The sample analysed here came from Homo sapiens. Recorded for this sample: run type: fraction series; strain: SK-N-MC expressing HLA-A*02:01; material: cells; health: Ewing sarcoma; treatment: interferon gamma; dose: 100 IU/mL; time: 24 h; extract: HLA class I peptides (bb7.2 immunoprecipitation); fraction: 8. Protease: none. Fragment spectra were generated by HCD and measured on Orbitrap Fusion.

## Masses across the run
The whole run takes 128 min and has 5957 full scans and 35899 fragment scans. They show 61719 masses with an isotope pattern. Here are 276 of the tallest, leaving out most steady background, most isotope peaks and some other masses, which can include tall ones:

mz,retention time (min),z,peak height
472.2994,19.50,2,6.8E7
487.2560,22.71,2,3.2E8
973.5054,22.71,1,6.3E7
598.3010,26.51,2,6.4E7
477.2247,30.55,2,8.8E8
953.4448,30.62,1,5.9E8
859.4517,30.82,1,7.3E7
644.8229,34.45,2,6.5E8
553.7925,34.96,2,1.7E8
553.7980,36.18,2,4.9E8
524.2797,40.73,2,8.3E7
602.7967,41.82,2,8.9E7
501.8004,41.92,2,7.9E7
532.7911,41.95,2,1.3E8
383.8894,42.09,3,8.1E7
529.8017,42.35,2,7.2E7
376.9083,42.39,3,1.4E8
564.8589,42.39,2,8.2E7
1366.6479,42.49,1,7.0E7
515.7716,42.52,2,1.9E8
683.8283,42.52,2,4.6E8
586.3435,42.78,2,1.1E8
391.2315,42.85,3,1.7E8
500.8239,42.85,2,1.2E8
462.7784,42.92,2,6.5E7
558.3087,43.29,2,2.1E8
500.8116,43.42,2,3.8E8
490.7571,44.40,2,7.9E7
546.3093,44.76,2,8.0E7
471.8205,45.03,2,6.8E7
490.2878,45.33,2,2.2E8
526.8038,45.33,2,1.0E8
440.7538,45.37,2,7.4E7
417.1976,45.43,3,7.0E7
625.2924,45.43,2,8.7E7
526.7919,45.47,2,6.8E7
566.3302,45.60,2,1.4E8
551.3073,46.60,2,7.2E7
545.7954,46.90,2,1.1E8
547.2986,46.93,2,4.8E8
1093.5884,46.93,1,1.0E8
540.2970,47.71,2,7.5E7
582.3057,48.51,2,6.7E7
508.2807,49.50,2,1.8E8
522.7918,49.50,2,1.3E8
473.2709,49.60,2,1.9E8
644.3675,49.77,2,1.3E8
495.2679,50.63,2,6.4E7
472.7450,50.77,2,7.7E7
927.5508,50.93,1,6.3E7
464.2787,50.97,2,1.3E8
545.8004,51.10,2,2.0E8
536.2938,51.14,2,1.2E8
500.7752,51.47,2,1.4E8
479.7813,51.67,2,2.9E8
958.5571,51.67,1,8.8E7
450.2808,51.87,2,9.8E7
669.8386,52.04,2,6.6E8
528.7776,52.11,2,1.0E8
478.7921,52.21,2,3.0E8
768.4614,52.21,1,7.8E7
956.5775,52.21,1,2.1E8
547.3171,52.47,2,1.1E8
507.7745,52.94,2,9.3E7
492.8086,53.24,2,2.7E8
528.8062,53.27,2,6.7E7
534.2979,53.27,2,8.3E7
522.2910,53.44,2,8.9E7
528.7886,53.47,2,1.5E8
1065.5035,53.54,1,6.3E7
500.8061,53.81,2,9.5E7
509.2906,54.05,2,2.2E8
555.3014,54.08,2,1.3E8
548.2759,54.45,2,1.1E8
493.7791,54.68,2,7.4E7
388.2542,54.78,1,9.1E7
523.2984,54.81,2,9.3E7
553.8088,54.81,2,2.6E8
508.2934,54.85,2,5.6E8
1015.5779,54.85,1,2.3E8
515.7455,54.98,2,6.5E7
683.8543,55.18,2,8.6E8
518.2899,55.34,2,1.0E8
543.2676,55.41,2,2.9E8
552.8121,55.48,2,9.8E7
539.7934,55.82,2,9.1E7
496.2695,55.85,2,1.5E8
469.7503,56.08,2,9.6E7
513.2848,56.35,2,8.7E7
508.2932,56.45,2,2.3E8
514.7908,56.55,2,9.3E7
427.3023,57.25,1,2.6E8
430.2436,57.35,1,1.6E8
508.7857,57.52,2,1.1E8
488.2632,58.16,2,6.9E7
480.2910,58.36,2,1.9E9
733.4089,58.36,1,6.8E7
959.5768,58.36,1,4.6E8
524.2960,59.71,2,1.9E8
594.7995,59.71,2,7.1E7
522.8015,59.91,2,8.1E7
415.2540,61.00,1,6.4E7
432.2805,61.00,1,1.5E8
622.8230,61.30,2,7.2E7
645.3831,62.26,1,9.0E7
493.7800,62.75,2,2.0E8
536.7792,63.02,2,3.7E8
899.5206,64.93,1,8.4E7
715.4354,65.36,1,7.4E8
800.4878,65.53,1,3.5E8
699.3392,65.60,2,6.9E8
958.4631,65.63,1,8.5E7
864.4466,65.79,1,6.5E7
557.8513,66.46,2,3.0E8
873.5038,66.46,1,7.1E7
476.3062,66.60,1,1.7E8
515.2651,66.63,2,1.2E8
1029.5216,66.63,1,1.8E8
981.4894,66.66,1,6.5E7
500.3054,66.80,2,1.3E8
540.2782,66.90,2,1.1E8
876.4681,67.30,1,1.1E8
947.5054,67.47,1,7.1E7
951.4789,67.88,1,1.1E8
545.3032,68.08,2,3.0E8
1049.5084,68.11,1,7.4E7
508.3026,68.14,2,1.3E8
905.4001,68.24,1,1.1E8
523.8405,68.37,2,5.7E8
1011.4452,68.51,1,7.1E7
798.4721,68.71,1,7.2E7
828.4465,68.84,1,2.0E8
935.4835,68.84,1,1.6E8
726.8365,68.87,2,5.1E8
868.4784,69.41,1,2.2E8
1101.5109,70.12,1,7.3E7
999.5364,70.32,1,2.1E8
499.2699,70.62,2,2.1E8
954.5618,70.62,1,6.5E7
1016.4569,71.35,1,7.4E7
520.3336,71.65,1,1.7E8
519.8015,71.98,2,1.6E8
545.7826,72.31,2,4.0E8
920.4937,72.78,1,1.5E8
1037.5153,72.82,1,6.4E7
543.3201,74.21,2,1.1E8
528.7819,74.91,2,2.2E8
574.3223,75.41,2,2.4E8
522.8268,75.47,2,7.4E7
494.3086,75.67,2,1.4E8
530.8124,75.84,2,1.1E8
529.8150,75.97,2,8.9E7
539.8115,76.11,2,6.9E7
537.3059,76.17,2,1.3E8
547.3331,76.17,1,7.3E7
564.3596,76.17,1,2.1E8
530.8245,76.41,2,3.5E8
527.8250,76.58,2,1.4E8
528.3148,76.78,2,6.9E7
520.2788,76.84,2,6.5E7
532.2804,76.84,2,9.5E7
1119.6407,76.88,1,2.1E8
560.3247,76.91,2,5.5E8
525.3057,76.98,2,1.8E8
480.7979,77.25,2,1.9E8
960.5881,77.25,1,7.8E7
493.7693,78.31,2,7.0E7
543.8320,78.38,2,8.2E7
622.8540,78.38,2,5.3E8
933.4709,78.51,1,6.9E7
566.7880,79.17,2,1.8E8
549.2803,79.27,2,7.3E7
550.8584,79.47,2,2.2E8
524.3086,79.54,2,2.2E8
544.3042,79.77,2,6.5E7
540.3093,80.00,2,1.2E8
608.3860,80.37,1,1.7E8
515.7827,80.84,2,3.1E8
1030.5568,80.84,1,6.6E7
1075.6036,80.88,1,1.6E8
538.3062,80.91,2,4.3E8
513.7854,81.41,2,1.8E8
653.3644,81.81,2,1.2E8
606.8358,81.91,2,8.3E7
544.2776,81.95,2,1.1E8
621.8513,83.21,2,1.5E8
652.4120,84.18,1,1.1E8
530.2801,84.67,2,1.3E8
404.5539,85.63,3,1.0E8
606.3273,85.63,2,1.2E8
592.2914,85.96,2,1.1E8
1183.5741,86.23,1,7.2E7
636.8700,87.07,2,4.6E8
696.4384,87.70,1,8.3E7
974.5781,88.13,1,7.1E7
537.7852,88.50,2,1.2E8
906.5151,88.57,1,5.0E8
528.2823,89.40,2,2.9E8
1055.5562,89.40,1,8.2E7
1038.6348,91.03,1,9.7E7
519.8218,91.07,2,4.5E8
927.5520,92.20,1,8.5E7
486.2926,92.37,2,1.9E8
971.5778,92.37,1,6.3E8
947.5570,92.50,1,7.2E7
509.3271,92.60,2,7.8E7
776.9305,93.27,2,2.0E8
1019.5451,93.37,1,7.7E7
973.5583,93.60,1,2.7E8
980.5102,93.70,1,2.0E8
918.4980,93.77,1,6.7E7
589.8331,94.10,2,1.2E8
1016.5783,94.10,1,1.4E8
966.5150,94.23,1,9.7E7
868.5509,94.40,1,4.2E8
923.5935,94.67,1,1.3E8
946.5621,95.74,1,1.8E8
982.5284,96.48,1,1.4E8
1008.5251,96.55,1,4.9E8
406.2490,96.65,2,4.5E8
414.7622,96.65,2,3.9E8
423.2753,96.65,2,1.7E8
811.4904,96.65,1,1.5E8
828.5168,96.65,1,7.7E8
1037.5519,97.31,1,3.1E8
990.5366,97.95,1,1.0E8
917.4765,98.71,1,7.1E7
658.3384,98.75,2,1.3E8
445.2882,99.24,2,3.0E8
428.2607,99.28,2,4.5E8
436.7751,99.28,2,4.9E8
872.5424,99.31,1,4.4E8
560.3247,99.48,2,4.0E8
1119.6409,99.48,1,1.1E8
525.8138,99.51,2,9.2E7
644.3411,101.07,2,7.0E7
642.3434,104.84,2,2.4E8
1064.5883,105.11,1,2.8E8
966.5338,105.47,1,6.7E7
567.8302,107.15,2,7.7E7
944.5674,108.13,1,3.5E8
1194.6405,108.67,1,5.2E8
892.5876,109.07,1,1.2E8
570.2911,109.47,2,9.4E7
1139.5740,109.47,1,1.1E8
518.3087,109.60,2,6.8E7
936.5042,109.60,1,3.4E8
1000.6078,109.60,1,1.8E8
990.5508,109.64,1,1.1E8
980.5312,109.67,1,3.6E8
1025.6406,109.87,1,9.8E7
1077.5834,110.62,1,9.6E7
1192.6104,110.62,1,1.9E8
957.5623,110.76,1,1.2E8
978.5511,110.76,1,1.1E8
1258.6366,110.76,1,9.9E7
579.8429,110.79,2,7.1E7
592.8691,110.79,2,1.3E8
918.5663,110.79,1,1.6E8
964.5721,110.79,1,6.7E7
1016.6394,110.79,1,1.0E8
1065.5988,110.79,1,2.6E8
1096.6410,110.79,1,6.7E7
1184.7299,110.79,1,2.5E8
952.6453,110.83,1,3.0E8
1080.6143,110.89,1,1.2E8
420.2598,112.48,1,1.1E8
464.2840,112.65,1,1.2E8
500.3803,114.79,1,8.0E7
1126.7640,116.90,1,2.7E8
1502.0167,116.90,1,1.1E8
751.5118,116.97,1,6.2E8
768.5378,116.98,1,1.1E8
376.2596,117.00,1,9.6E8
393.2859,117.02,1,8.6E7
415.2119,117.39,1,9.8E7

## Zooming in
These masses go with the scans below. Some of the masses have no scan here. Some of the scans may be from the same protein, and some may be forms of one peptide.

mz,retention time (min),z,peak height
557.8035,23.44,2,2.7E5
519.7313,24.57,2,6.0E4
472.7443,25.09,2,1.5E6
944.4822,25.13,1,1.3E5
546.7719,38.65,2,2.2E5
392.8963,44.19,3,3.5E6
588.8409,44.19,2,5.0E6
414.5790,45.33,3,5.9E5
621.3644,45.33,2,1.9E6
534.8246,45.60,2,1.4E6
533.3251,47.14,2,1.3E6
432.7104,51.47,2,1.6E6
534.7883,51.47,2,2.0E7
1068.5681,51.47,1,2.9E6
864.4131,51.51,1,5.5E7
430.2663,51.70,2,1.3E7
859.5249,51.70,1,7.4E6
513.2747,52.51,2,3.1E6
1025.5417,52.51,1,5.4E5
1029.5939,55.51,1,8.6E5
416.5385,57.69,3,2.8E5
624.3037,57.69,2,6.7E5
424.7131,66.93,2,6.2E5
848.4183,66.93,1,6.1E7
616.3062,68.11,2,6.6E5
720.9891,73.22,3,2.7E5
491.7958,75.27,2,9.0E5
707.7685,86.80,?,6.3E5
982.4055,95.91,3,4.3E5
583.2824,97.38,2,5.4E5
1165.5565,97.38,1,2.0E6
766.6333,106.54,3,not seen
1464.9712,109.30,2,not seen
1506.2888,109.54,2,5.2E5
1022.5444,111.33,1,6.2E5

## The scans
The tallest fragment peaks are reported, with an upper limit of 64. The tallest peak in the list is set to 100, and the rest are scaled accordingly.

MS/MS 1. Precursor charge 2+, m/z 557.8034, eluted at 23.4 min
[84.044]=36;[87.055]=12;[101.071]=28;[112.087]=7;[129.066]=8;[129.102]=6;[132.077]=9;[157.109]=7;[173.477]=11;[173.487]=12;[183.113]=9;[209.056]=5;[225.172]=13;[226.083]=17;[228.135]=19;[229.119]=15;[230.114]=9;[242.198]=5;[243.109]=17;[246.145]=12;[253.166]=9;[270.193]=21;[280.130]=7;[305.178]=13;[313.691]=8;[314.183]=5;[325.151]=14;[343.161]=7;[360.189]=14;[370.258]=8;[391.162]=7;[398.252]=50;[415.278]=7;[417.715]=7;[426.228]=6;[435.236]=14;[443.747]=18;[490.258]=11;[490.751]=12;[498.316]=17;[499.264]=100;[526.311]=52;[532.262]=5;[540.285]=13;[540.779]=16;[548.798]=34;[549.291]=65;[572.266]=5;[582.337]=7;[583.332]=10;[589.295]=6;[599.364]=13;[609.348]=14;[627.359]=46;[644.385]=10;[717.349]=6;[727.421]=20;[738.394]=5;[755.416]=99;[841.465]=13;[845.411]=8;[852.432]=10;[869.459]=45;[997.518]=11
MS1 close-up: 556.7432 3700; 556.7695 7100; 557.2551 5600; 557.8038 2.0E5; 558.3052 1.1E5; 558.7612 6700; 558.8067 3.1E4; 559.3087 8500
Sequence: RLQQTQNQV 0.99
Annotated peaks: Imm-Q-NH3 (84.044) | Imm-N (87.055) | Imm-Q (101.071) | Imm-R-NH3 (112.087) | y2-H2O (228.135) | y2-NH3 (229.119) | int. QT (230.114) | a2 (242.198) | int. QN (243.109) | y2 (246.145) | b2-NH3 (253.166) | b2 (270.193) | b5-H2O^2 (305.178) | b5^2 (314.183) | y3-NH3 (343.161) | y3 (360.189) | a3 (370.258) | b3 (398.252) | b7-H2O^2 (426.228) | b7^2 (435.236) | b8-H2O^2 (490.258) | b8-NH3^2 (490.751) | a4 (498.316) | b8^2 (499.264) | b4 (526.311) | parent-H2O^2 (548.798) | parent-NH3^2 (549.291) | y5-NH3 (572.266) | y5 (589.295) | a5 (599.364) | b5-H2O (609.348) | b5 (627.359) | y6 (717.349) | a6 (727.421) | b6-NH3 (738.394) | b6 (755.416) | a7 (841.465) | y7 (845.411) | b7-NH3 (852.432) | b7 (869.459) | b8 (997.518)

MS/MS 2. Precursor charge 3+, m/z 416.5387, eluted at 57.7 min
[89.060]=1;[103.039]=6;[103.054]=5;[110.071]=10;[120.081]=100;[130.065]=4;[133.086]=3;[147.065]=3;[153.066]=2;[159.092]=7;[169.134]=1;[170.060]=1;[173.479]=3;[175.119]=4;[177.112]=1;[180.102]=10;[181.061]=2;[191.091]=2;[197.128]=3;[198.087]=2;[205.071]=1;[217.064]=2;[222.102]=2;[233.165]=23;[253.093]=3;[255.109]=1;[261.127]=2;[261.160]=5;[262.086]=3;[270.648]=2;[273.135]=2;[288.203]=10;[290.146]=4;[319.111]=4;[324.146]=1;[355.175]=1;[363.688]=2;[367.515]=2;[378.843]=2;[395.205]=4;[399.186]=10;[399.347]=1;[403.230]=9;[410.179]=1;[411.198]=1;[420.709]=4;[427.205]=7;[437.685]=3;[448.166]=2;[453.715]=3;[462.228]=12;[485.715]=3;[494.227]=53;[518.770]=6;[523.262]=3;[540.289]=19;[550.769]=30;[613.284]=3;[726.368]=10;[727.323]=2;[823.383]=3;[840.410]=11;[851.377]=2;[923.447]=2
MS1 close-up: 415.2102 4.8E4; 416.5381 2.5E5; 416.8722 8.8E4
Sequence: FLM[Oxidation]NWHDRL 0.99
Annotated peaks: Imm-H (110.071) | Imm-F (120.081) | Imm-W (159.092) | a2 (233.165) | int. HD (253.093) | int. LM[Oxidation] (261.127) | b2 (261.160) | int. M[Oxidation]N (262.086) | y4^2 (270.648) | y2 (288.203) | int. WH (324.146) | y5-NH3^2 (355.175) | y5^2 (363.688) | y8^3 (367.515) | parent-CH4SO^3 (395.205) | y3 (403.230) | y6^2 (420.709) | int. M[Oxidation]NW (448.166) | y7-CH4SO^2 (462.228) | y7-NH3^2 (485.715) | y7^2 (494.227) | y8-CH4SO^2 (518.770) | y4-NH3 (523.262) | y4 (540.289) | y8^2 (550.769) | y5 (726.368) | y6-NH3 (823.383) | y6 (840.410) | y7-CH4SO (923.447)

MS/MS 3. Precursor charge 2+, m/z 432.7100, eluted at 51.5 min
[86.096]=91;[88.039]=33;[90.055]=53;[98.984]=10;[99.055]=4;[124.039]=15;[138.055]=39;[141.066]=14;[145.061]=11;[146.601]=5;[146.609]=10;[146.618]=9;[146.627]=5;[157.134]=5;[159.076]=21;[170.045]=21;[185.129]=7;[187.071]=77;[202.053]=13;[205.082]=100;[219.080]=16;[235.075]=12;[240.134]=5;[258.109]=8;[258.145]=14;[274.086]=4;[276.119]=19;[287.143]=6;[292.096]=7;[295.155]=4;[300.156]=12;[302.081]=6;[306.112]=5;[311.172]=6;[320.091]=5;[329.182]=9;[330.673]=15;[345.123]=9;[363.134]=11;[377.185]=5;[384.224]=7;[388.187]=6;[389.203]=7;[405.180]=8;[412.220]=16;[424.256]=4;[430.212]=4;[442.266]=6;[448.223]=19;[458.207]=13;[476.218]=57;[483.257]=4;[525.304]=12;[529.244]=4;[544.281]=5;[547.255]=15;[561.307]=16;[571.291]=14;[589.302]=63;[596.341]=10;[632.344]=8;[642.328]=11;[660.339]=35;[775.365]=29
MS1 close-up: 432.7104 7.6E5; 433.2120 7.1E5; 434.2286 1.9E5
Sequence: AM[Oxidation]SGLIADA 0.99
Annotated peaks: Imm-L/I (86.096) | Imm-D (88.039) | y1 (90.055) | int. SG (145.061) | int. IA-CO (157.134) | int. IA (185.129) | y2-H2O (187.071) | y2 (205.082) | b2 (219.080) | int. M[Oxidation]S (235.075) | int. SGL-H2O (240.134) | y3-H2O (258.109) | int. SGL (258.145) | int. M[Oxidation]SG-H2O (274.086) | y3 (276.119) | int. M[Oxidation]SG (292.096) | int. IAD (300.156) | b3 (306.112) | b4-H2O (345.123) | b4 (363.134) | y4 (389.203) | int. M[Oxidation]SGL (405.180) | b5-CH4SO (412.220) | a5 (448.223) | b5-H2O (458.207) | b5 (476.218) | b6-CH4SO (525.304) | a6 (561.307) | b6-H2O (571.291) | b6 (589.302) | b7-CH4SO (596.341) | a7 (632.344) | b7-H2O (642.328) | b7 (660.339) | b8 (775.365)

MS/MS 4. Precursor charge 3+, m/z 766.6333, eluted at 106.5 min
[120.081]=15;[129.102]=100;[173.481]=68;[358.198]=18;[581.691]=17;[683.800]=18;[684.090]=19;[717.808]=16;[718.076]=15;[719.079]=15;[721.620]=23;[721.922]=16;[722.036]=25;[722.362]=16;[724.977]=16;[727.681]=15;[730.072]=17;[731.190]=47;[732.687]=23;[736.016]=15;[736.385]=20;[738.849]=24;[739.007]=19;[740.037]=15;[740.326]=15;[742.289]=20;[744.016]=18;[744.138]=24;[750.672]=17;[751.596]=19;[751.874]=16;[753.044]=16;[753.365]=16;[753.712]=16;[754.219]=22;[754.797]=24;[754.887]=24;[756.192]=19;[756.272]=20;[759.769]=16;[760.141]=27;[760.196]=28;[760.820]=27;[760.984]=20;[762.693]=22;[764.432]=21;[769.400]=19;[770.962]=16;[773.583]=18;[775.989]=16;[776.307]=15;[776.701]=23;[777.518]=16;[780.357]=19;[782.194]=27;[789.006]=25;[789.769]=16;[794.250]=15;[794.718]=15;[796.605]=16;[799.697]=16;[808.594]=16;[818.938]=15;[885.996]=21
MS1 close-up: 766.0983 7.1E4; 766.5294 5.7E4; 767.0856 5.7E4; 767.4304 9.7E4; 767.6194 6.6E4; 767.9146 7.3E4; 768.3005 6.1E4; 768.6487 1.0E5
Sequence: unassigned

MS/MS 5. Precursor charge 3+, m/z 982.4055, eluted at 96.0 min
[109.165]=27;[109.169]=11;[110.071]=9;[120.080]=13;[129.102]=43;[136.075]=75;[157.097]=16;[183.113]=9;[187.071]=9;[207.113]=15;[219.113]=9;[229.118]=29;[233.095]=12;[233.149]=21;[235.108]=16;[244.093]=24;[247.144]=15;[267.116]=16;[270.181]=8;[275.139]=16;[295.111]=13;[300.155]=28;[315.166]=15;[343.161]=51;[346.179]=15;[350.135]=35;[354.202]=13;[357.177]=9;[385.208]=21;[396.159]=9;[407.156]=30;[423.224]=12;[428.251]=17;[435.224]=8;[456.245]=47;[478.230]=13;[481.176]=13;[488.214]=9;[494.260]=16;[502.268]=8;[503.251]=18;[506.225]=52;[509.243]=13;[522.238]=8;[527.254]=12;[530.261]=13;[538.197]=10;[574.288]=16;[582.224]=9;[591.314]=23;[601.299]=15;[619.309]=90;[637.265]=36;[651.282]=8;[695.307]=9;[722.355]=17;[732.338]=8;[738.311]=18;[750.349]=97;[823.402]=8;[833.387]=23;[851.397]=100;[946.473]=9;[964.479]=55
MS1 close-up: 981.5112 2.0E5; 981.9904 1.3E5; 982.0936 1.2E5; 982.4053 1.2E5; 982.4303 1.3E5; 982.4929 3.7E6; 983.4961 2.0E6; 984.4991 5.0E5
Sequence: unidentified

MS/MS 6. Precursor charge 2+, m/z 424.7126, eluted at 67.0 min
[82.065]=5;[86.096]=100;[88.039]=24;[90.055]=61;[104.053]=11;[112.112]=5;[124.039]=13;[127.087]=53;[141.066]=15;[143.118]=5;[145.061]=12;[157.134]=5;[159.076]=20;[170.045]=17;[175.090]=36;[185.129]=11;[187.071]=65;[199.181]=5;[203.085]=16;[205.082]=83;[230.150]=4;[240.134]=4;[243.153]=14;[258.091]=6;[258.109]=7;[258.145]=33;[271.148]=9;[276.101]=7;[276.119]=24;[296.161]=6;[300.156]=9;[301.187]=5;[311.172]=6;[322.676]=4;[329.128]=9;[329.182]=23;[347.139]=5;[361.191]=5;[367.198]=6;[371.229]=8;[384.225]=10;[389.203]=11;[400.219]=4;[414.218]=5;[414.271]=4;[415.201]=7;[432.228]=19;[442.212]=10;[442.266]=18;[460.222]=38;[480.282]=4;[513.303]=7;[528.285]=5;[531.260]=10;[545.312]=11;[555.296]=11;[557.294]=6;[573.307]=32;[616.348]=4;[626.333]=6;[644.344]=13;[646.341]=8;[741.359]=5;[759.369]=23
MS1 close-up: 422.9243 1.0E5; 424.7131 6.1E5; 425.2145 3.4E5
Relative to scan 3, this peptide measures about 15.99 Da lighter. Recurring here: that scan's y1, y2, y3 and y4. Shifted by that mass: that scan's b2 to 203.085, b4 to 347.139, b5 to 460.222, b6 to 573.307, b7 to 644.344.
Sequence: AMSGLIADA 0.99
Annotated peaks: Imm-L/I (86.096) | Imm-D (88.039) | y1 (90.055) | Imm-M (104.053) | int. SG (145.061) | int. IA-CO (157.134) | a2 (175.090) | int. IA (185.129) | y2-H2O (187.071) | b2 (203.085) | y2 (205.082) | int. SGL-H2O (240.134) | int. MSG-H2O (258.091) | y3-H2O (258.109) | int. SGL (258.145) | int. MSG (276.101) | y3 (276.119) | int. IAD (300.156) | b4-H2O (329.128) | b4 (347.139) | int. SGLI (371.229) | y4 (389.203) | a5 (432.228) | b5-H2O (442.212) | b5 (460.222) | a6 (545.312) | b6-H2O (555.296) | b6 (573.307) | a7 (616.348) | b7-H2O (626.333) | b7 (644.344) | y7 (646.341) | b8-H2O (741.359) | b8 (759.369)

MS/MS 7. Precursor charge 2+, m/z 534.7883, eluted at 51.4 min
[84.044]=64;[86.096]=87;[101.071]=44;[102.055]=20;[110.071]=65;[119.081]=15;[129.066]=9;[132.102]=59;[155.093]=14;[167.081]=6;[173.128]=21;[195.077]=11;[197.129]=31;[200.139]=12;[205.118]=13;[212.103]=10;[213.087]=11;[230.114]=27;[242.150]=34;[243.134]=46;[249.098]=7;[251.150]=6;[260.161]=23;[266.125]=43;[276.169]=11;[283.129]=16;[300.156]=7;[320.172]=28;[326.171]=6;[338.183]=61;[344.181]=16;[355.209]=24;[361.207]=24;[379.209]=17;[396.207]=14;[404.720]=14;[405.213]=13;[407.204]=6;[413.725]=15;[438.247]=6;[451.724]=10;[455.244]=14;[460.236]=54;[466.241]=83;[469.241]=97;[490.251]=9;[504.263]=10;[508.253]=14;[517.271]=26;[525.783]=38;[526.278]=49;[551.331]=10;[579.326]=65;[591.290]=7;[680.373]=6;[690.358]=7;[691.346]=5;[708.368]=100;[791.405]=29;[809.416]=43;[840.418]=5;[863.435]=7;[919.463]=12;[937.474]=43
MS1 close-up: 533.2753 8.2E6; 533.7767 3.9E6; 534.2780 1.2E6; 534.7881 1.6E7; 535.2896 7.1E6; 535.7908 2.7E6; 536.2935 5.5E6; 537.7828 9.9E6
Sequence: SLHQIETQL 0.99
Annotated peaks: Imm-E-H2O (84.044) | Imm-L/I (86.096) | Imm-Q (101.071) | Imm-E (102.055) | Imm-H (110.071) | y1 (132.102) | a2 (173.128) | int. TQ-H2O (212.103) | int. TQ (230.114) | y2-H2O (242.150) | y2-NH3 (243.134) | int. LH (251.150) | y2 (260.161) | int. HQ (266.125) | b3-H2O (320.172) | b3 (338.183) | y3-NH3 (344.181) | y3 (361.207) | int. LHQ (379.209) | b7-H2O^2 (396.207) | b7^2 (405.213) | a4 (438.247) | b8-H2O^2 (460.236) | b4 (466.241) | b8^2 (469.241) | y4 (490.251) | int. HQIE (508.253) | parent-H2O^2 (525.783) | parent-NH3^2 (526.278) | a5 (551.331) | b5 (579.326) | a6 (680.373) | b6-H2O (690.358) | b6-NH3 (691.346) | b6 (708.368) | b7-H2O (791.405) | b7 (809.416) | b8-H2O (919.463) | b8 (937.474)

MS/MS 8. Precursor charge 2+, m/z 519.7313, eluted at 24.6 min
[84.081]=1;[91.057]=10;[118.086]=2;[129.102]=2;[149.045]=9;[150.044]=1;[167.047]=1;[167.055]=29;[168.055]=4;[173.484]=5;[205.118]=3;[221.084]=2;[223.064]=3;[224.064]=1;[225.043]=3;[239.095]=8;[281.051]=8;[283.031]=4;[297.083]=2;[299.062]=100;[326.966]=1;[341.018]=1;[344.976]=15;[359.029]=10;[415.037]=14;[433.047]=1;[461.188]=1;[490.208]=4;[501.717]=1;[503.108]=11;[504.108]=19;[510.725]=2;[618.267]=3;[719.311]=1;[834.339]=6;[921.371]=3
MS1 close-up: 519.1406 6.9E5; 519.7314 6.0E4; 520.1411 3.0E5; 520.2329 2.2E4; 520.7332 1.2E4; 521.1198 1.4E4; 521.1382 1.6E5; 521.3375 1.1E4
Sequence: RMSDQTDSV 0.90
Annotated peaks: y1 (118.086) | y2 (205.118) | b8^2 (461.188) | b4 (490.208) | parent-H2O^2 (510.725) | b5 (618.267) | b6 (719.311) | b7 (834.339) | b8 (921.371)

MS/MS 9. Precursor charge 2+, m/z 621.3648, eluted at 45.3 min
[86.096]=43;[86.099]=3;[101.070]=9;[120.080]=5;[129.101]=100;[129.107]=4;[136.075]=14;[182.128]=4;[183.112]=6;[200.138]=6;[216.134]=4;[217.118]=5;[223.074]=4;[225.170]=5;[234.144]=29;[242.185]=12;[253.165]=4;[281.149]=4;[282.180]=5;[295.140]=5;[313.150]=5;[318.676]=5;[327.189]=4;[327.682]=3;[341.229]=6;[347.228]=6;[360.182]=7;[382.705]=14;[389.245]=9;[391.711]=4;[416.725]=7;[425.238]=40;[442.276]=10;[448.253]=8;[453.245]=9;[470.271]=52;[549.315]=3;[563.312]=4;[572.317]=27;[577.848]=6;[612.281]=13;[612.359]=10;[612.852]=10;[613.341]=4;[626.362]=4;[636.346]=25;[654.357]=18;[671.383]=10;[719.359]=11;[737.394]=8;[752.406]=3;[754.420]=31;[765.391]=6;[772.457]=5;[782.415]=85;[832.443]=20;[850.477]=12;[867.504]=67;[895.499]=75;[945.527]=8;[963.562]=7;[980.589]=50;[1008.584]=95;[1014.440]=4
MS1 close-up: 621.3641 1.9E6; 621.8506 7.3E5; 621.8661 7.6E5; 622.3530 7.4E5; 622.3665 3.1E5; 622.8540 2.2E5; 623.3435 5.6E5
Sequence: RLAEPSQLLKS 0.99
Annotated peaks: Imm-L/I (86.096) | Imm-Q (101.070) | y2-H2O (216.134) | y2-NH3 (217.118) | y2 (234.144) | int. LK (242.185) | b2-NH3 (253.165) | int. PSQ-H2O (295.140) | int. PSQ (313.150) | b6-H2O^2 (318.676) | b6^2 (327.682) | b3 (341.229) | y3 (347.228) | b7-H2O^2 (382.705) | b7^2 (391.711) | a4 (442.276) | b8^2 (448.253) | b4-NH3 (453.245) | b4 (470.271) | b5-H2O (549.315) | parent-H2O^2 (612.359) | parent-NH3^2 (612.852) | a6 (626.362) | b6-H2O (636.346) | b6 (654.357) | a7 (754.420) | b7-NH3 (765.391) | y7 (772.457) | b7 (782.415) | a8 (867.504) | b8 (895.499) | a9 (980.589) | b9 (1008.584)

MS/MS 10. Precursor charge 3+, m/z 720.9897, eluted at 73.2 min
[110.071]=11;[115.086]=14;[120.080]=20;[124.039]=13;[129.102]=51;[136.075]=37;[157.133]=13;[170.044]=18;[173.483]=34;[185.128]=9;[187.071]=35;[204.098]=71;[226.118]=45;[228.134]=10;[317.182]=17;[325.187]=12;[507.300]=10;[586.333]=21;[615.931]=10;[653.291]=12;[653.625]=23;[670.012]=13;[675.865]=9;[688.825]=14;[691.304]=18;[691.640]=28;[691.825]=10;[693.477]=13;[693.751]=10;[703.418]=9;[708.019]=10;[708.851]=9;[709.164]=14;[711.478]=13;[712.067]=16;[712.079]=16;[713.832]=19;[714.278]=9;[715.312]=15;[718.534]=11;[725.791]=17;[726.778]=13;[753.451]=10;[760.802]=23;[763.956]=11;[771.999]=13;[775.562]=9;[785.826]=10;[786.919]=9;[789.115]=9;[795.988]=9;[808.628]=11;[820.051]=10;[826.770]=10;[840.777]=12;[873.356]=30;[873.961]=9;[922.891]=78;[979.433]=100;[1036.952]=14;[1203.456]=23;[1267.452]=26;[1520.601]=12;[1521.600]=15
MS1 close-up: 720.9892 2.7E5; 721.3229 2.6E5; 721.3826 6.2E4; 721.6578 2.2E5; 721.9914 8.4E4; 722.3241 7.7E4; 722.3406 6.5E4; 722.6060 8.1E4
Sequence: none found

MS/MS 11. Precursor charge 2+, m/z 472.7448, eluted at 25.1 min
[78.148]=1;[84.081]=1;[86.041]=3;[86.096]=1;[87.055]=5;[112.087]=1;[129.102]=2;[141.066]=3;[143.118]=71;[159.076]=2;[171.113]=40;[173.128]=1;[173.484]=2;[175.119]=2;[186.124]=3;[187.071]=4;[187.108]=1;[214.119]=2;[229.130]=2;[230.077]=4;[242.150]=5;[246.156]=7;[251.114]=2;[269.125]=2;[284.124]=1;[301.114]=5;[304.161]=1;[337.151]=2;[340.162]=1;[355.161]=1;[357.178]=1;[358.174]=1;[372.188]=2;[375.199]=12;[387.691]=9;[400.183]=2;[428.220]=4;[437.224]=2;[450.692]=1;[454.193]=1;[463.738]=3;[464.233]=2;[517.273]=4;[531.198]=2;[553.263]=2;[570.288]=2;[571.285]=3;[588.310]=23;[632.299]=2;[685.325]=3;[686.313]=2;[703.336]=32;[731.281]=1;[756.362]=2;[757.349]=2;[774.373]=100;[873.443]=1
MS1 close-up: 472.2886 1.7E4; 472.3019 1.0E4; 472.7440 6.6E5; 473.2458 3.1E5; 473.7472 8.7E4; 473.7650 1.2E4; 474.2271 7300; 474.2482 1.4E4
Sequence: AVADNVERA 0.99
Annotated peaks: Imm-N (87.055) | Imm-R-NH3 (112.087) | a2 (143.118) | int. AD-CO (159.076) | b2 (171.113) | int. NV-CO (186.124) | int. AD (187.071) | int. NV (214.119) | y2-NH3 (229.130) | int. DN (230.077) | b3 (242.150) | y2 (246.156) | int. ADN (301.114) | b4 (357.178) | y3-NH3 (358.174) | y3 (375.199) | y7^2 (387.691) | int. VADN (400.183) | b8^2 (428.220) | y8^2 (437.224) | b5-NH3 (454.193) | parent-H2O^2 (463.738) | parent-NH3^2 (464.233) | b6-NH3 (553.263) | b6 (570.288) | y5-NH3 (571.285) | y5 (588.310) | y6-H2O (685.325) | y6-NH3 (686.313) | y6 (703.336) | y7-H2O (756.362) | y7-NH3 (757.349) | y7 (774.373) | y8 (873.443)

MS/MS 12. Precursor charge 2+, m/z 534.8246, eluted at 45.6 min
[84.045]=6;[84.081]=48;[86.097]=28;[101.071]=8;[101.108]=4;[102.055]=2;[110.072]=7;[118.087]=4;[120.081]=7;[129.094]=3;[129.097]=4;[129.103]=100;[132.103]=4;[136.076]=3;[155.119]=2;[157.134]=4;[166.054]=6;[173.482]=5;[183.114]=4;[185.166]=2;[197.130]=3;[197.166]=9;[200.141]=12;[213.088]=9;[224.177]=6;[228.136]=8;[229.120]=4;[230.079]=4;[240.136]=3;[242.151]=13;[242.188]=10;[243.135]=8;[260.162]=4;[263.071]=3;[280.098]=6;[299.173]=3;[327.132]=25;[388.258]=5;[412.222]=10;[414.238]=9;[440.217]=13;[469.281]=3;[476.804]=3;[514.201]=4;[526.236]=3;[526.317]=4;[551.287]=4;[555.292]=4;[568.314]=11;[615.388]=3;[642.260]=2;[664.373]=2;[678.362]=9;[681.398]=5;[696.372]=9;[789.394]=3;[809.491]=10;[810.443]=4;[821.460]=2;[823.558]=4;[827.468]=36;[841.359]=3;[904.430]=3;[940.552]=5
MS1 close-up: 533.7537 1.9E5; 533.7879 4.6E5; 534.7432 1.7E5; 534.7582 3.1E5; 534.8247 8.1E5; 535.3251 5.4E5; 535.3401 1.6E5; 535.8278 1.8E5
Sequence: KLPDNLKQL 0.99
Annotated peaks: Imm-Q-NH3 (84.045) | Imm-K-NH3 (84.081) | Imm-L/I (86.097) | Imm-Q (101.071) | a1 (101.108) | y1 (132.103) | b2-H2O (224.177) | y2-H2O (242.151) | b2 (242.188) | y2-NH3 (243.135) | y2 (260.162) | int. PDN (327.132) | y3 (388.258) | y7^2 (414.238) | int. LPDN (440.217) | b8^2 (469.281) | parent-NH3^2 (526.317) | b5-NH3 (551.287) | b5 (568.314) | y5 (615.388) | b6-NH3 (664.373) | b6 (681.398) | int. PDNLKQ (696.372) | b7 (809.491) | y7-NH3 (810.443) | y7 (827.468) | y8 (940.552)

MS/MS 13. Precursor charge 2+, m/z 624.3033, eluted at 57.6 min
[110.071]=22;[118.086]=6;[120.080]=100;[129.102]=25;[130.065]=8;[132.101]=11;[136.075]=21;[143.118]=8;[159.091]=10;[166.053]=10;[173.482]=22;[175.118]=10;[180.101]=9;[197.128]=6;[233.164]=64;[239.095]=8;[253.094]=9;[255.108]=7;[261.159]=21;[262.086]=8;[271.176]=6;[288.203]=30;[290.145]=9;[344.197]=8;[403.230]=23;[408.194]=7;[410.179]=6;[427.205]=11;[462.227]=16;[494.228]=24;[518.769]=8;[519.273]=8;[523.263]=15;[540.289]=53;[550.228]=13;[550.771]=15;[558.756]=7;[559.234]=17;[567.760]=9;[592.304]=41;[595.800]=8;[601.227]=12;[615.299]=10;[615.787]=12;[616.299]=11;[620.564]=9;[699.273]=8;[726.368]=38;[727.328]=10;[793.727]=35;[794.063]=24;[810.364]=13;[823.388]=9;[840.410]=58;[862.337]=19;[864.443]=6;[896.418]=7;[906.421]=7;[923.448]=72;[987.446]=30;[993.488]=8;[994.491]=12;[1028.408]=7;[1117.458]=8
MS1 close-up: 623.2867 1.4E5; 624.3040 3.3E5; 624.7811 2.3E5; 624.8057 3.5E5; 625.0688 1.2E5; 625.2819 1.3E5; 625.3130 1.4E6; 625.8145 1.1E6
Same neutral mass as scan 2, at another charge and at about the same time. Shared peaks include scan 2's b2, y2, y3, y4, y5, y6, y7^2 and y8^2.
Sequence: FLM[Oxidation]NWHDRL 0.99
Annotated peaks: Imm-H (110.071) | Imm-F (120.080) | y1 (132.101) | Imm-W (159.091) | a2 (233.164) | int. HD (253.094) | b2 (261.159) | int. M[Oxidation]N (262.086) | y2-NH3 (271.176) | y2 (288.203) | b3-CH4SO (344.197) | y3 (403.230) | b3 (408.194) | y7-CH4SO^2 (462.227) | y7^2 (494.228) | y8-CH4SO^2 (518.769) | y8-CH4SO^2 iso1 (519.273) | y4-NH3 (523.263) | y4 (540.289) | y8^2 (550.771) | b8^2 (558.756) | parent-CH4SO^2 (592.304) | parent-H2O^2 (615.299) | parent-NH3^2 (615.787) | y5 (726.368) | y6-NH3 (823.388) | y6 (840.410) | y7-CH4SO (923.448) | y7 (987.446)

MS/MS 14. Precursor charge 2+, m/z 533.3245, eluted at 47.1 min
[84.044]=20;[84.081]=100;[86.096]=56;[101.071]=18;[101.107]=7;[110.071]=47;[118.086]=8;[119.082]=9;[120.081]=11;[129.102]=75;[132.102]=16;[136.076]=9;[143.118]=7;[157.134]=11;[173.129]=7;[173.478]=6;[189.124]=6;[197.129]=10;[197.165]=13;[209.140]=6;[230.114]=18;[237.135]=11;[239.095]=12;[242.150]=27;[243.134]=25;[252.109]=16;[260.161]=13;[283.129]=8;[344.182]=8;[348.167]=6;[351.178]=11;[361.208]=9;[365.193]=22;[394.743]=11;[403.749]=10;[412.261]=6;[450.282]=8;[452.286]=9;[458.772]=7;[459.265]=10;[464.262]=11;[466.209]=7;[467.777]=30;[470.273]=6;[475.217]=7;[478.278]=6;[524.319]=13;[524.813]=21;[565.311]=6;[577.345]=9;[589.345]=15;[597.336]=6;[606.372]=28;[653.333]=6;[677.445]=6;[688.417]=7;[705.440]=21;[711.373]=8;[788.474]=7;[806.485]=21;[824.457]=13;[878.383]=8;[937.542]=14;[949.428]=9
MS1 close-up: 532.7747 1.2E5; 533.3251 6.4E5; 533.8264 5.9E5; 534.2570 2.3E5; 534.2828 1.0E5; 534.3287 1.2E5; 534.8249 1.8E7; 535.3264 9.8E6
Sequence: KLLNHVTQL 0.99
Annotated peaks: Imm-Q-NH3 (84.044) | Imm-K-NH3 (84.081) | Imm-L/I (86.096) | Imm-Q (101.071) | a1 (101.107) | Imm-H (110.071) | y1 (132.102) | int. HV-CO (209.140) | int. TQ (230.114) | int. HV (237.135) | y2-H2O (242.150) | y2-NH3 (243.134) | int. NH (252.109) | y2 (260.161) | y3-NH3 (344.182) | int. NHV (351.178) | y3 (361.208) | int. LNH (365.193) | b7-H2O^2 (394.743) | b7^2 (403.749) | b4-NH3 (452.286) | b8-H2O^2 (458.772) | b8-NH3^2 (459.265) | int. LNHV (464.262) | b8^2 (467.777) | int. LLNH (478.278) | parent-H2O^2 (524.319) | parent-NH3^2 (524.813) | b5-NH3 (589.345) | y5 (597.336) | b5 (606.372) | a6 (677.445) | b6-NH3 (688.417) | b6 (705.440) | y6 (711.373) | b7-H2O (788.474) | b7 (806.485) | y7 (824.457) | y8 (937.542)

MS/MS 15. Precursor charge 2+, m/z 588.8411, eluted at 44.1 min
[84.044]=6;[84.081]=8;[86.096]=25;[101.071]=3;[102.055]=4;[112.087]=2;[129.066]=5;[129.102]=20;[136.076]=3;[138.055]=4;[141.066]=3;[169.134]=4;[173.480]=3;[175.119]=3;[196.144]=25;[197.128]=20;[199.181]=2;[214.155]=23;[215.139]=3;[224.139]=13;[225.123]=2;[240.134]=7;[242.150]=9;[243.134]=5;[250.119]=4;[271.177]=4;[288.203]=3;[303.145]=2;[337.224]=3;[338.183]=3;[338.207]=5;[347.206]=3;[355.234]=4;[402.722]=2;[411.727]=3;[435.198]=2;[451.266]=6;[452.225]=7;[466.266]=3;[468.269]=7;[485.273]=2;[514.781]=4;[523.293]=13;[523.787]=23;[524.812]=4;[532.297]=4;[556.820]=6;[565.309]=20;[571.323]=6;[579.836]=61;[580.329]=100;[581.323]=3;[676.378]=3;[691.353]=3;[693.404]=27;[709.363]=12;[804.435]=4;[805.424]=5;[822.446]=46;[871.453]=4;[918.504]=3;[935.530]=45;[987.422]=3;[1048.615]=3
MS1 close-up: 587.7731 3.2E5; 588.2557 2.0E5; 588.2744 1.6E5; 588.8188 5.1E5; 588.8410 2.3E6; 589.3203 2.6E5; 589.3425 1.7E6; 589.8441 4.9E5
Sequence: QLLEKNYRI 0.99
Annotated peaks: Imm-E-H2O (84.044) | Imm-K-NH3 (84.081) | Imm-L/I (86.096) | a1 (101.071) | Imm-E (102.055) | Imm-R-NH3 (112.087) | Imm-Y (136.076) | a2 (214.155) | int. LE-CO (215.139) | b2-H2O (224.139) | b2-NH3 (225.123) | b2 (242.150) | int. LE (243.134) | y2-NH3 (271.177) | y2 (288.203) | b3-H2O (337.224) | b3-NH3 (338.207) | y5^2 (347.206) | b3 (355.234) | y6-H2O^2 (402.722) | y6^2 (411.727) | y3 (451.266) | b4-H2O (466.266) | y7^2 (468.269) | int. LEKN (485.273) | b8-NH3^2 (514.781) | b8^2 (523.293) | y8^2 (524.812) | y4 (565.309) | parent-H2O^2 (579.836) | parent-NH3^2 (580.329) | y5-NH3 (676.378) | y5 (693.404) | y6-H2O (804.435) | y6-NH3 (805.424) | y6 (822.446) | y7-NH3 (918.504) | y7 (935.530) | y8 (1048.615)

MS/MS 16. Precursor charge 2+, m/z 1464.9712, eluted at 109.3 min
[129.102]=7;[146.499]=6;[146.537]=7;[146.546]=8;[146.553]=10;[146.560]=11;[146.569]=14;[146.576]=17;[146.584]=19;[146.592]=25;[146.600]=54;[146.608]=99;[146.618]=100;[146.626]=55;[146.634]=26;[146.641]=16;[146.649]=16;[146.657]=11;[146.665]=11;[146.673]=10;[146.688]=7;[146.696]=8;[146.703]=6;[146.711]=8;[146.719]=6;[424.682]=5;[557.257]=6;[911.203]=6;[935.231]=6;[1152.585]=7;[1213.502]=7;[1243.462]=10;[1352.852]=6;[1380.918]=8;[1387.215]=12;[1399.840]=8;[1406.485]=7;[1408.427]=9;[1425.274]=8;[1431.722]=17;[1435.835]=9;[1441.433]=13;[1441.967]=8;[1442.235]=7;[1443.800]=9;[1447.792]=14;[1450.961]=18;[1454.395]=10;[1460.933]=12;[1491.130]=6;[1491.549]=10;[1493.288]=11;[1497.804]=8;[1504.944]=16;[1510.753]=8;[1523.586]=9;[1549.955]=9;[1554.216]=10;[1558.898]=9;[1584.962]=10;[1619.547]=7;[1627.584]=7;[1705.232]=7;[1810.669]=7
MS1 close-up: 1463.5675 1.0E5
Sequence: unidentified

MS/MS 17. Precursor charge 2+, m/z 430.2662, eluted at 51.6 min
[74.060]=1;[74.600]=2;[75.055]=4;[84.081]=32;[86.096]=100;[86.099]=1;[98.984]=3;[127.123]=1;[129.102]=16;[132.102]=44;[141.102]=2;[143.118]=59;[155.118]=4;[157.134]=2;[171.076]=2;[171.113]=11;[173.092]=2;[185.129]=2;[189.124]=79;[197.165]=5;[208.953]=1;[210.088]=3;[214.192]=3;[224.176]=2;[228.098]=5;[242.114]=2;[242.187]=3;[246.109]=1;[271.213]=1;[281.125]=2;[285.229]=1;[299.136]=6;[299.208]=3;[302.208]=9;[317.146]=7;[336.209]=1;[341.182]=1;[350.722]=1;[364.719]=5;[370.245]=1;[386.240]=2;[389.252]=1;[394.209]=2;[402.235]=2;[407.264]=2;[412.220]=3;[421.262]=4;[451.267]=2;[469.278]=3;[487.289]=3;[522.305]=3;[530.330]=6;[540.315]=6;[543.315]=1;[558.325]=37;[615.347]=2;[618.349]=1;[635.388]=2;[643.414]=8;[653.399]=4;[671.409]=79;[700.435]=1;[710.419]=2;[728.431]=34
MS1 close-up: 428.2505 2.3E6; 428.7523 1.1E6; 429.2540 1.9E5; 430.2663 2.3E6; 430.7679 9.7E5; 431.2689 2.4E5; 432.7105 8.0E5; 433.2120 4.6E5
Sequence: KLGSTAIGI 0.99
Annotated peaks: Imm-T (74.060) | Imm-K-NH3 (84.081) | Imm-L/I (86.096) | y1 (132.102) | int. AI-CO (157.134) | y2-H2O (171.113) | int. TA (173.092) | int. AI (185.129) | y2 (189.124) | a2 (214.192) | b2-H2O (224.176) | int. GST-H2O (228.098) | b2 (242.187) | int. GST (246.109) | a3 (271.213) | b3 (299.208) | y3 (302.208) | int. GSTA (317.146) | b7^2 (336.209) | b8^2 (364.719) | b4 (386.240) | parent-H2O^2 (421.262) | b5-H2O (469.278) | b5 (487.289) | a6 (530.330) | b6-H2O (540.315) | y6-H2O (543.315) | b6 (558.325) | y7 (618.349) | a7 (643.414) | b7-H2O (653.399) | b7 (671.409) | a8 (700.435) | b8-H2O (710.419) | b8 (728.431)

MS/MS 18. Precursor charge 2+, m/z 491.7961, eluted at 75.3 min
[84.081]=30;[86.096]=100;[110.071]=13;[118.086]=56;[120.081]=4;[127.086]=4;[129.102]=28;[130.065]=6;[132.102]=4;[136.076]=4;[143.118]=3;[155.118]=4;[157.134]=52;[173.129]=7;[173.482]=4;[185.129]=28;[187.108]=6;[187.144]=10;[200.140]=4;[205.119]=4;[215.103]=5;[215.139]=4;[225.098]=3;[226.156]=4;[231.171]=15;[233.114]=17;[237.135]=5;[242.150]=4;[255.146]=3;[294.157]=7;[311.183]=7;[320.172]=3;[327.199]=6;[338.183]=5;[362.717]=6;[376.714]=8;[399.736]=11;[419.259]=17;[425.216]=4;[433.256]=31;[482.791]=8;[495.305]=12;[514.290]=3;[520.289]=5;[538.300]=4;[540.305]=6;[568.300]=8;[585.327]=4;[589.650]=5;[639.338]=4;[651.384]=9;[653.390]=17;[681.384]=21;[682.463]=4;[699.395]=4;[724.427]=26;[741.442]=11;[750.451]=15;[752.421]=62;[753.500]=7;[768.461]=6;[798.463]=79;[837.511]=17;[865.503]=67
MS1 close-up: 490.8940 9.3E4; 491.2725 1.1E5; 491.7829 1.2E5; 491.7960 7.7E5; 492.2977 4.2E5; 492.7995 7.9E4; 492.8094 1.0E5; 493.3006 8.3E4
Sequence: ALGPRWALV 0.99
Annotated peaks: Imm-L/I (86.096) | y1 (118.086) | a2 (157.134) | b2 (185.129) | y2 (231.171) | b3 (242.150) | int. GPR (311.183) | b7^2 (376.714) | y7^2 (399.736) | b8^2 (433.256) | parent-H2O^2 (482.791) | b5 (495.305) | a6 (653.390) | b6 (681.384) | a7 (724.427) | y6 (741.442) | b7 (752.421) | y7 (798.463) | a8 (837.511) | b8 (865.503)
Probable co-eluting peptide: SLHSLLVDV (2+), giving y2 (233.114) | b3 (338.183) | b4 (425.216) | b5 (538.300) | b6 (651.384) | b7 (750.451)

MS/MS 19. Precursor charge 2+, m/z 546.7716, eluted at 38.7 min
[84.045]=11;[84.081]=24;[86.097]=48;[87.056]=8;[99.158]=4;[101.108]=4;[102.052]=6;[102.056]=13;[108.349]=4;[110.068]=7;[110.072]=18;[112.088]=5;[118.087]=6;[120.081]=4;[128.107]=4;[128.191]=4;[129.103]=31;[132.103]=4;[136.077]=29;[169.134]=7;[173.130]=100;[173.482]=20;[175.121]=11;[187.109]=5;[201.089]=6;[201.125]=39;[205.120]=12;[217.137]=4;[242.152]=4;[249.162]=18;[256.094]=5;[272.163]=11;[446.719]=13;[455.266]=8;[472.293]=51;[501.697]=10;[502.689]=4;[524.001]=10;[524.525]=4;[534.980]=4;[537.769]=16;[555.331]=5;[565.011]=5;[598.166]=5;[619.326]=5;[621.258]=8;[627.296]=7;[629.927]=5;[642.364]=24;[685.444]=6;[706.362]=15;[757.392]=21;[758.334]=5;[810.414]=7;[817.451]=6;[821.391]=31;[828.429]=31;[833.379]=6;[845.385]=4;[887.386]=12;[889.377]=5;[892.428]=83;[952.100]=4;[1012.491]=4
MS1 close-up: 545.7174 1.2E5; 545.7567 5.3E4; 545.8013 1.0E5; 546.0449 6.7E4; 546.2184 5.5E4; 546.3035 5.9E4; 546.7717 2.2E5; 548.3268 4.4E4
Sequence: SLADSM[Oxidation]PSLR 0.95
Annotated peaks: Imm-L/I (86.097) | Imm-R-NH3 (112.088) | a2 (173.130) | y1 (175.121) | b2 (201.125) | b3 (272.163) | y8^2 (446.719) | y4-NH3 (455.266) | y4 (472.293) | parent-H2O^2 (537.769) | y5-CH4SO (555.331) | y5 (619.326) | b6 (621.258) | y6-CH4SO (642.364) | y6 (706.362) | y7-CH4SO (757.392) | y7 (821.391) | y8-CH4SO (828.429) | y8 (892.428)

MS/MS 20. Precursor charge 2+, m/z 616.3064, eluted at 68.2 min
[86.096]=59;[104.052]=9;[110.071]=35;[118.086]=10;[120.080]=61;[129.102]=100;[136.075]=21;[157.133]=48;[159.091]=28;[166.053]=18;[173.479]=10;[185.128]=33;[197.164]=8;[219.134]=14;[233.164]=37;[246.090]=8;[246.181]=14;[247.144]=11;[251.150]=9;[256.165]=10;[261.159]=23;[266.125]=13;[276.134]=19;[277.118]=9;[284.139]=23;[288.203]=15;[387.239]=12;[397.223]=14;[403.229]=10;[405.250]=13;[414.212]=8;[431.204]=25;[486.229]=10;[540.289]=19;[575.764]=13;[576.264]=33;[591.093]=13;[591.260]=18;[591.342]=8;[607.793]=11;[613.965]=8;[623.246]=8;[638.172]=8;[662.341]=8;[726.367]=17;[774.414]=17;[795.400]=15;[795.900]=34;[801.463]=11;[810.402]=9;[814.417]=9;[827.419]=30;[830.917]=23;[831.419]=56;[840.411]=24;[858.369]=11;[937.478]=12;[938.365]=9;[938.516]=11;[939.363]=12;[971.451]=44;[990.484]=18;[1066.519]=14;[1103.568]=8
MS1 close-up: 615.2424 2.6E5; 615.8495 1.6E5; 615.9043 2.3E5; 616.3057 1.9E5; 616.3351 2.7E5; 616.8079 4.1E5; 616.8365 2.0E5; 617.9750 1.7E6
Compared with scan 13, this peptide measures about 15.99 Da lighter. Recurring here: that scan's b2, y2, y3, y4, y5 and y6. Moved by the same mass, divided by the ion's charge: that scan's y7 to 971.451, y7^2 to 486.229.
Sequence: FLMNWHDRL 0.99
Annotated peaks: Imm-L/I (86.096) | Imm-M (104.052) | Imm-H (110.071) | Imm-F (120.080) | Imm-W (159.091) | a2 (233.164) | b2 (261.159) | y2 (288.203) | y3 (403.229) | y7^2 (486.229) | y4 (540.289) | parent-NH3^2 (607.793) | y5 (726.367) | y6 (840.411) | y7 (971.451) | y8-H2O (1066.519)

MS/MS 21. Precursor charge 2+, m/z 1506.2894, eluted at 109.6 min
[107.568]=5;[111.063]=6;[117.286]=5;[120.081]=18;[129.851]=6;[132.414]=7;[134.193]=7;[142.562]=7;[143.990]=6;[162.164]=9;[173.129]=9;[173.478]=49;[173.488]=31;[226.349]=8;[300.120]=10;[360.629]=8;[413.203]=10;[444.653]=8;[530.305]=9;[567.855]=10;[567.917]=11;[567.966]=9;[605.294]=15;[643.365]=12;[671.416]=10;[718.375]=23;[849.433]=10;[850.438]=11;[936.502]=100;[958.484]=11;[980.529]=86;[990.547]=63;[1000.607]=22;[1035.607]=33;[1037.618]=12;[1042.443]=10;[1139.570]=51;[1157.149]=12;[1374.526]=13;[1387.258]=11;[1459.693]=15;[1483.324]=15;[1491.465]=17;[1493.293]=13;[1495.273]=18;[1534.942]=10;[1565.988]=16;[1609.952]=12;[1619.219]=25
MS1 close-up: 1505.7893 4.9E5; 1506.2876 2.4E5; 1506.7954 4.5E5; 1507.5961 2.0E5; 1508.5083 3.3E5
Sequence: no peptide assigned

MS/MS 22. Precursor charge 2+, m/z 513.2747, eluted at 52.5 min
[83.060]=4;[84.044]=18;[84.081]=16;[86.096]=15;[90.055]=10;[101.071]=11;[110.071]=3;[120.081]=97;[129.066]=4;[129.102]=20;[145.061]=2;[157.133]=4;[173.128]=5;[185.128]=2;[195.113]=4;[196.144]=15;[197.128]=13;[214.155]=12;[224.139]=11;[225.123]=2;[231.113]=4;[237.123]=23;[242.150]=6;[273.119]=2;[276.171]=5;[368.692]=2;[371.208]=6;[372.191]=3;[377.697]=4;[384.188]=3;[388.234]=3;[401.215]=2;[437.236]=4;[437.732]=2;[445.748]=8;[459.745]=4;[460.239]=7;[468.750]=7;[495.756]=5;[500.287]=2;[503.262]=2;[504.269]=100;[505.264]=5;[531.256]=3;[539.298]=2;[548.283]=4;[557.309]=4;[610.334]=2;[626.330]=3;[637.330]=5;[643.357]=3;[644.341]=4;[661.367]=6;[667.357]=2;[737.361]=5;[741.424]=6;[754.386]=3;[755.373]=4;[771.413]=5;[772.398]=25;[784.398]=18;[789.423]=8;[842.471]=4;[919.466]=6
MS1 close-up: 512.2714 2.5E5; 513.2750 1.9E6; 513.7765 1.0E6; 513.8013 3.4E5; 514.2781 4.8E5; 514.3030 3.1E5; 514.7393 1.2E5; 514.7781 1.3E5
Sequence: QLFKGSQFA 0.99
Annotated peaks: Imm-Q-NH3 (84.044) | Imm-K-NH3 (84.081) | Imm-L/I (86.096) | y1 (90.055) | a1 (101.071) | Imm-F (120.081) | int. GS (145.061) | a2 (214.155) | b2-H2O (224.139) | b2-NH3 (225.123) | y2 (237.123) | b2 (242.150) | int. GSQ (273.119) | int. FK (276.171) | b3-H2O (371.208) | b3-NH3 (372.191) | y7-NH3^2 (384.188) | int. KGSQ (401.215) | b8-H2O^2 (459.745) | b8-NH3^2 (460.239) | b8^2 (468.750) | b4-NH3 (500.287) | parent-H2O^2 (504.269) | b5-NH3 (557.309) | y6 (637.330) | b6-H2O (643.357) | b6-NH3 (644.341) | b6 (661.367) | b7-H2O (771.413) | b7-NH3 (772.398) | y7 (784.398) | b7 (789.423) | b8-NH3 (919.466)

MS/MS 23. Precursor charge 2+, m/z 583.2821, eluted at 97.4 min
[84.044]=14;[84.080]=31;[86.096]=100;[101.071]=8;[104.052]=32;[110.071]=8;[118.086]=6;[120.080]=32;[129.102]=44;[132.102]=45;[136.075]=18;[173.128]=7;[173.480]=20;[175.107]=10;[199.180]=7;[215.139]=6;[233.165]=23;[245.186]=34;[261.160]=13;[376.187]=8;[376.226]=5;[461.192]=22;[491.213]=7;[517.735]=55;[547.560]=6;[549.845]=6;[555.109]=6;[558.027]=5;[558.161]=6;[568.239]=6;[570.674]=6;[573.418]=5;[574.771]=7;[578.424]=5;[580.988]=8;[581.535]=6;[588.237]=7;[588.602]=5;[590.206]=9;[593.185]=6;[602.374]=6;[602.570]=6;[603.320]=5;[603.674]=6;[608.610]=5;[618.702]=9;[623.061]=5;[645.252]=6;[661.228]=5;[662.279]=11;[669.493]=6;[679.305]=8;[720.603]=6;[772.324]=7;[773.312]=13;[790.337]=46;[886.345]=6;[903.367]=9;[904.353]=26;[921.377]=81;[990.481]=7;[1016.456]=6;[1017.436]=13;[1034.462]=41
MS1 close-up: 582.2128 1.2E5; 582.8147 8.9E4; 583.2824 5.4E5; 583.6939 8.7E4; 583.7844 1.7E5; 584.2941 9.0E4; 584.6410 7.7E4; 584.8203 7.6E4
Sequence: FLDDGNQMLL 0.99
Annotated peaks: Imm-Q-NH3 (84.044) | Imm-L/I (86.096) | Imm-Q (101.071) | Imm-M (104.052) | Imm-F (120.080) | y1 (132.102) | a2 (233.165) | y2 (245.186) | b2 (261.160) | b3 (376.187) | y3 (376.226) | b4 (491.213) | parent-NH3^2 (574.771) | b6-NH3 (645.252) | b6 (662.279) | b7-H2O (772.324) | b7-NH3 (773.312) | b7 (790.337) | b8-H2O (903.367) | b8-NH3 (904.353) | b8 (921.377) | b9-H2O (1016.456) | b9-NH3 (1017.436) | b9 (1034.462)

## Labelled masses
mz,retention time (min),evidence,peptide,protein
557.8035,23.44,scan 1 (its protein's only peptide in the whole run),RLQQTQNQV,VAMP3 (rests on one peptide)
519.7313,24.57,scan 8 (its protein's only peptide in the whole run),RMSDQTDSV,BTAF1 (rests on one peptide)
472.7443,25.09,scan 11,AVADNVERA,JMJD6
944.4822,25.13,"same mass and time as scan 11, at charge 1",AVADNVERA,JMJD6
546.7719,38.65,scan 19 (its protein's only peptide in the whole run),SLADSM[Oxidation]PSLR,BTRC (rests on one peptide)
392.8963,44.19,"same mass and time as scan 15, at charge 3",QLLEKNYRI,DIMT1
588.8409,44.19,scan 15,QLLEKNYRI,DIMT1
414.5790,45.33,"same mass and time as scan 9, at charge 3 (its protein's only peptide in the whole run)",RLAEPSQLLKS,JUP (rests on one peptide)
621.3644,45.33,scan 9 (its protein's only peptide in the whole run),RLAEPSQLLKS,JUP (rests on one peptide)
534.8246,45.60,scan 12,KLPDNLKQL,DYNC2H1
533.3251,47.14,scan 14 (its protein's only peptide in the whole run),KLLNHVTQL,DSCC1 (rests on one peptide)
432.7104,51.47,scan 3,AM[Oxidation]SGLIADA,PSMA5
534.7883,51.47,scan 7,SLHQIETQL,DYNC2H1
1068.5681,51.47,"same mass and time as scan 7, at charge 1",SLHQIETQL,DYNC2H1
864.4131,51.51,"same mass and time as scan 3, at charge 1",AM[Oxidation]SGLIADA,PSMA5
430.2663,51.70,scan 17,KLGSTAIGI,PSMA5
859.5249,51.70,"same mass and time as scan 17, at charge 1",KLGSTAIGI,PSMA5
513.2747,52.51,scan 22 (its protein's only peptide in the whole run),QLFKGSQFA,TOMM7 (rests on one peptide)
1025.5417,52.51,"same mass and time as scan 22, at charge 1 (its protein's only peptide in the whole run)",QLFKGSQFA,TOMM7 (rests on one peptide)
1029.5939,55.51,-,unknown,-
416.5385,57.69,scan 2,FLM[Oxidation]NWHDRL,DYNC2H1
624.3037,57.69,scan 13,FLM[Oxidation]NWHDRL,DYNC2H1
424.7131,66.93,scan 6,AMSGLIADA,PSMA5
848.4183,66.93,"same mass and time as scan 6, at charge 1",AMSGLIADA,PSMA5
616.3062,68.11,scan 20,FLMNWHDRL,DYNC2H1
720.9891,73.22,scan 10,unknown,-
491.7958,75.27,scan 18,ALGPRWALV,ZDHHC24
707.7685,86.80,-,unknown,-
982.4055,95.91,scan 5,unknown,-
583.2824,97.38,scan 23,FLDDGNQMLL,DYNC2H1
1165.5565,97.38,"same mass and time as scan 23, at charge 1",FLDDGNQMLL,DYNC2H1
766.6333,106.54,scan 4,unknown,-
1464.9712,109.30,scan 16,unknown,-
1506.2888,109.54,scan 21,unknown,-
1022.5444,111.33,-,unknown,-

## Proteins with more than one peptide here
- Scans 2, 7, 12, 13, 20 and 23: 4 peptides of Cytoplasmic dynein 2 heavy chain 1 (DYNC2H1, Q8NCM8). These scans cover residues 42-51, 1162-1170, 1559-1567 and 1803-1811 of its 4307 residues.
- Scans 3, 6 and 17: 2 peptides of Proteasome subunit alpha type-5 (PSMA5, P28066). These scans cover residues 32-40 and 77-85 of its 241 residues.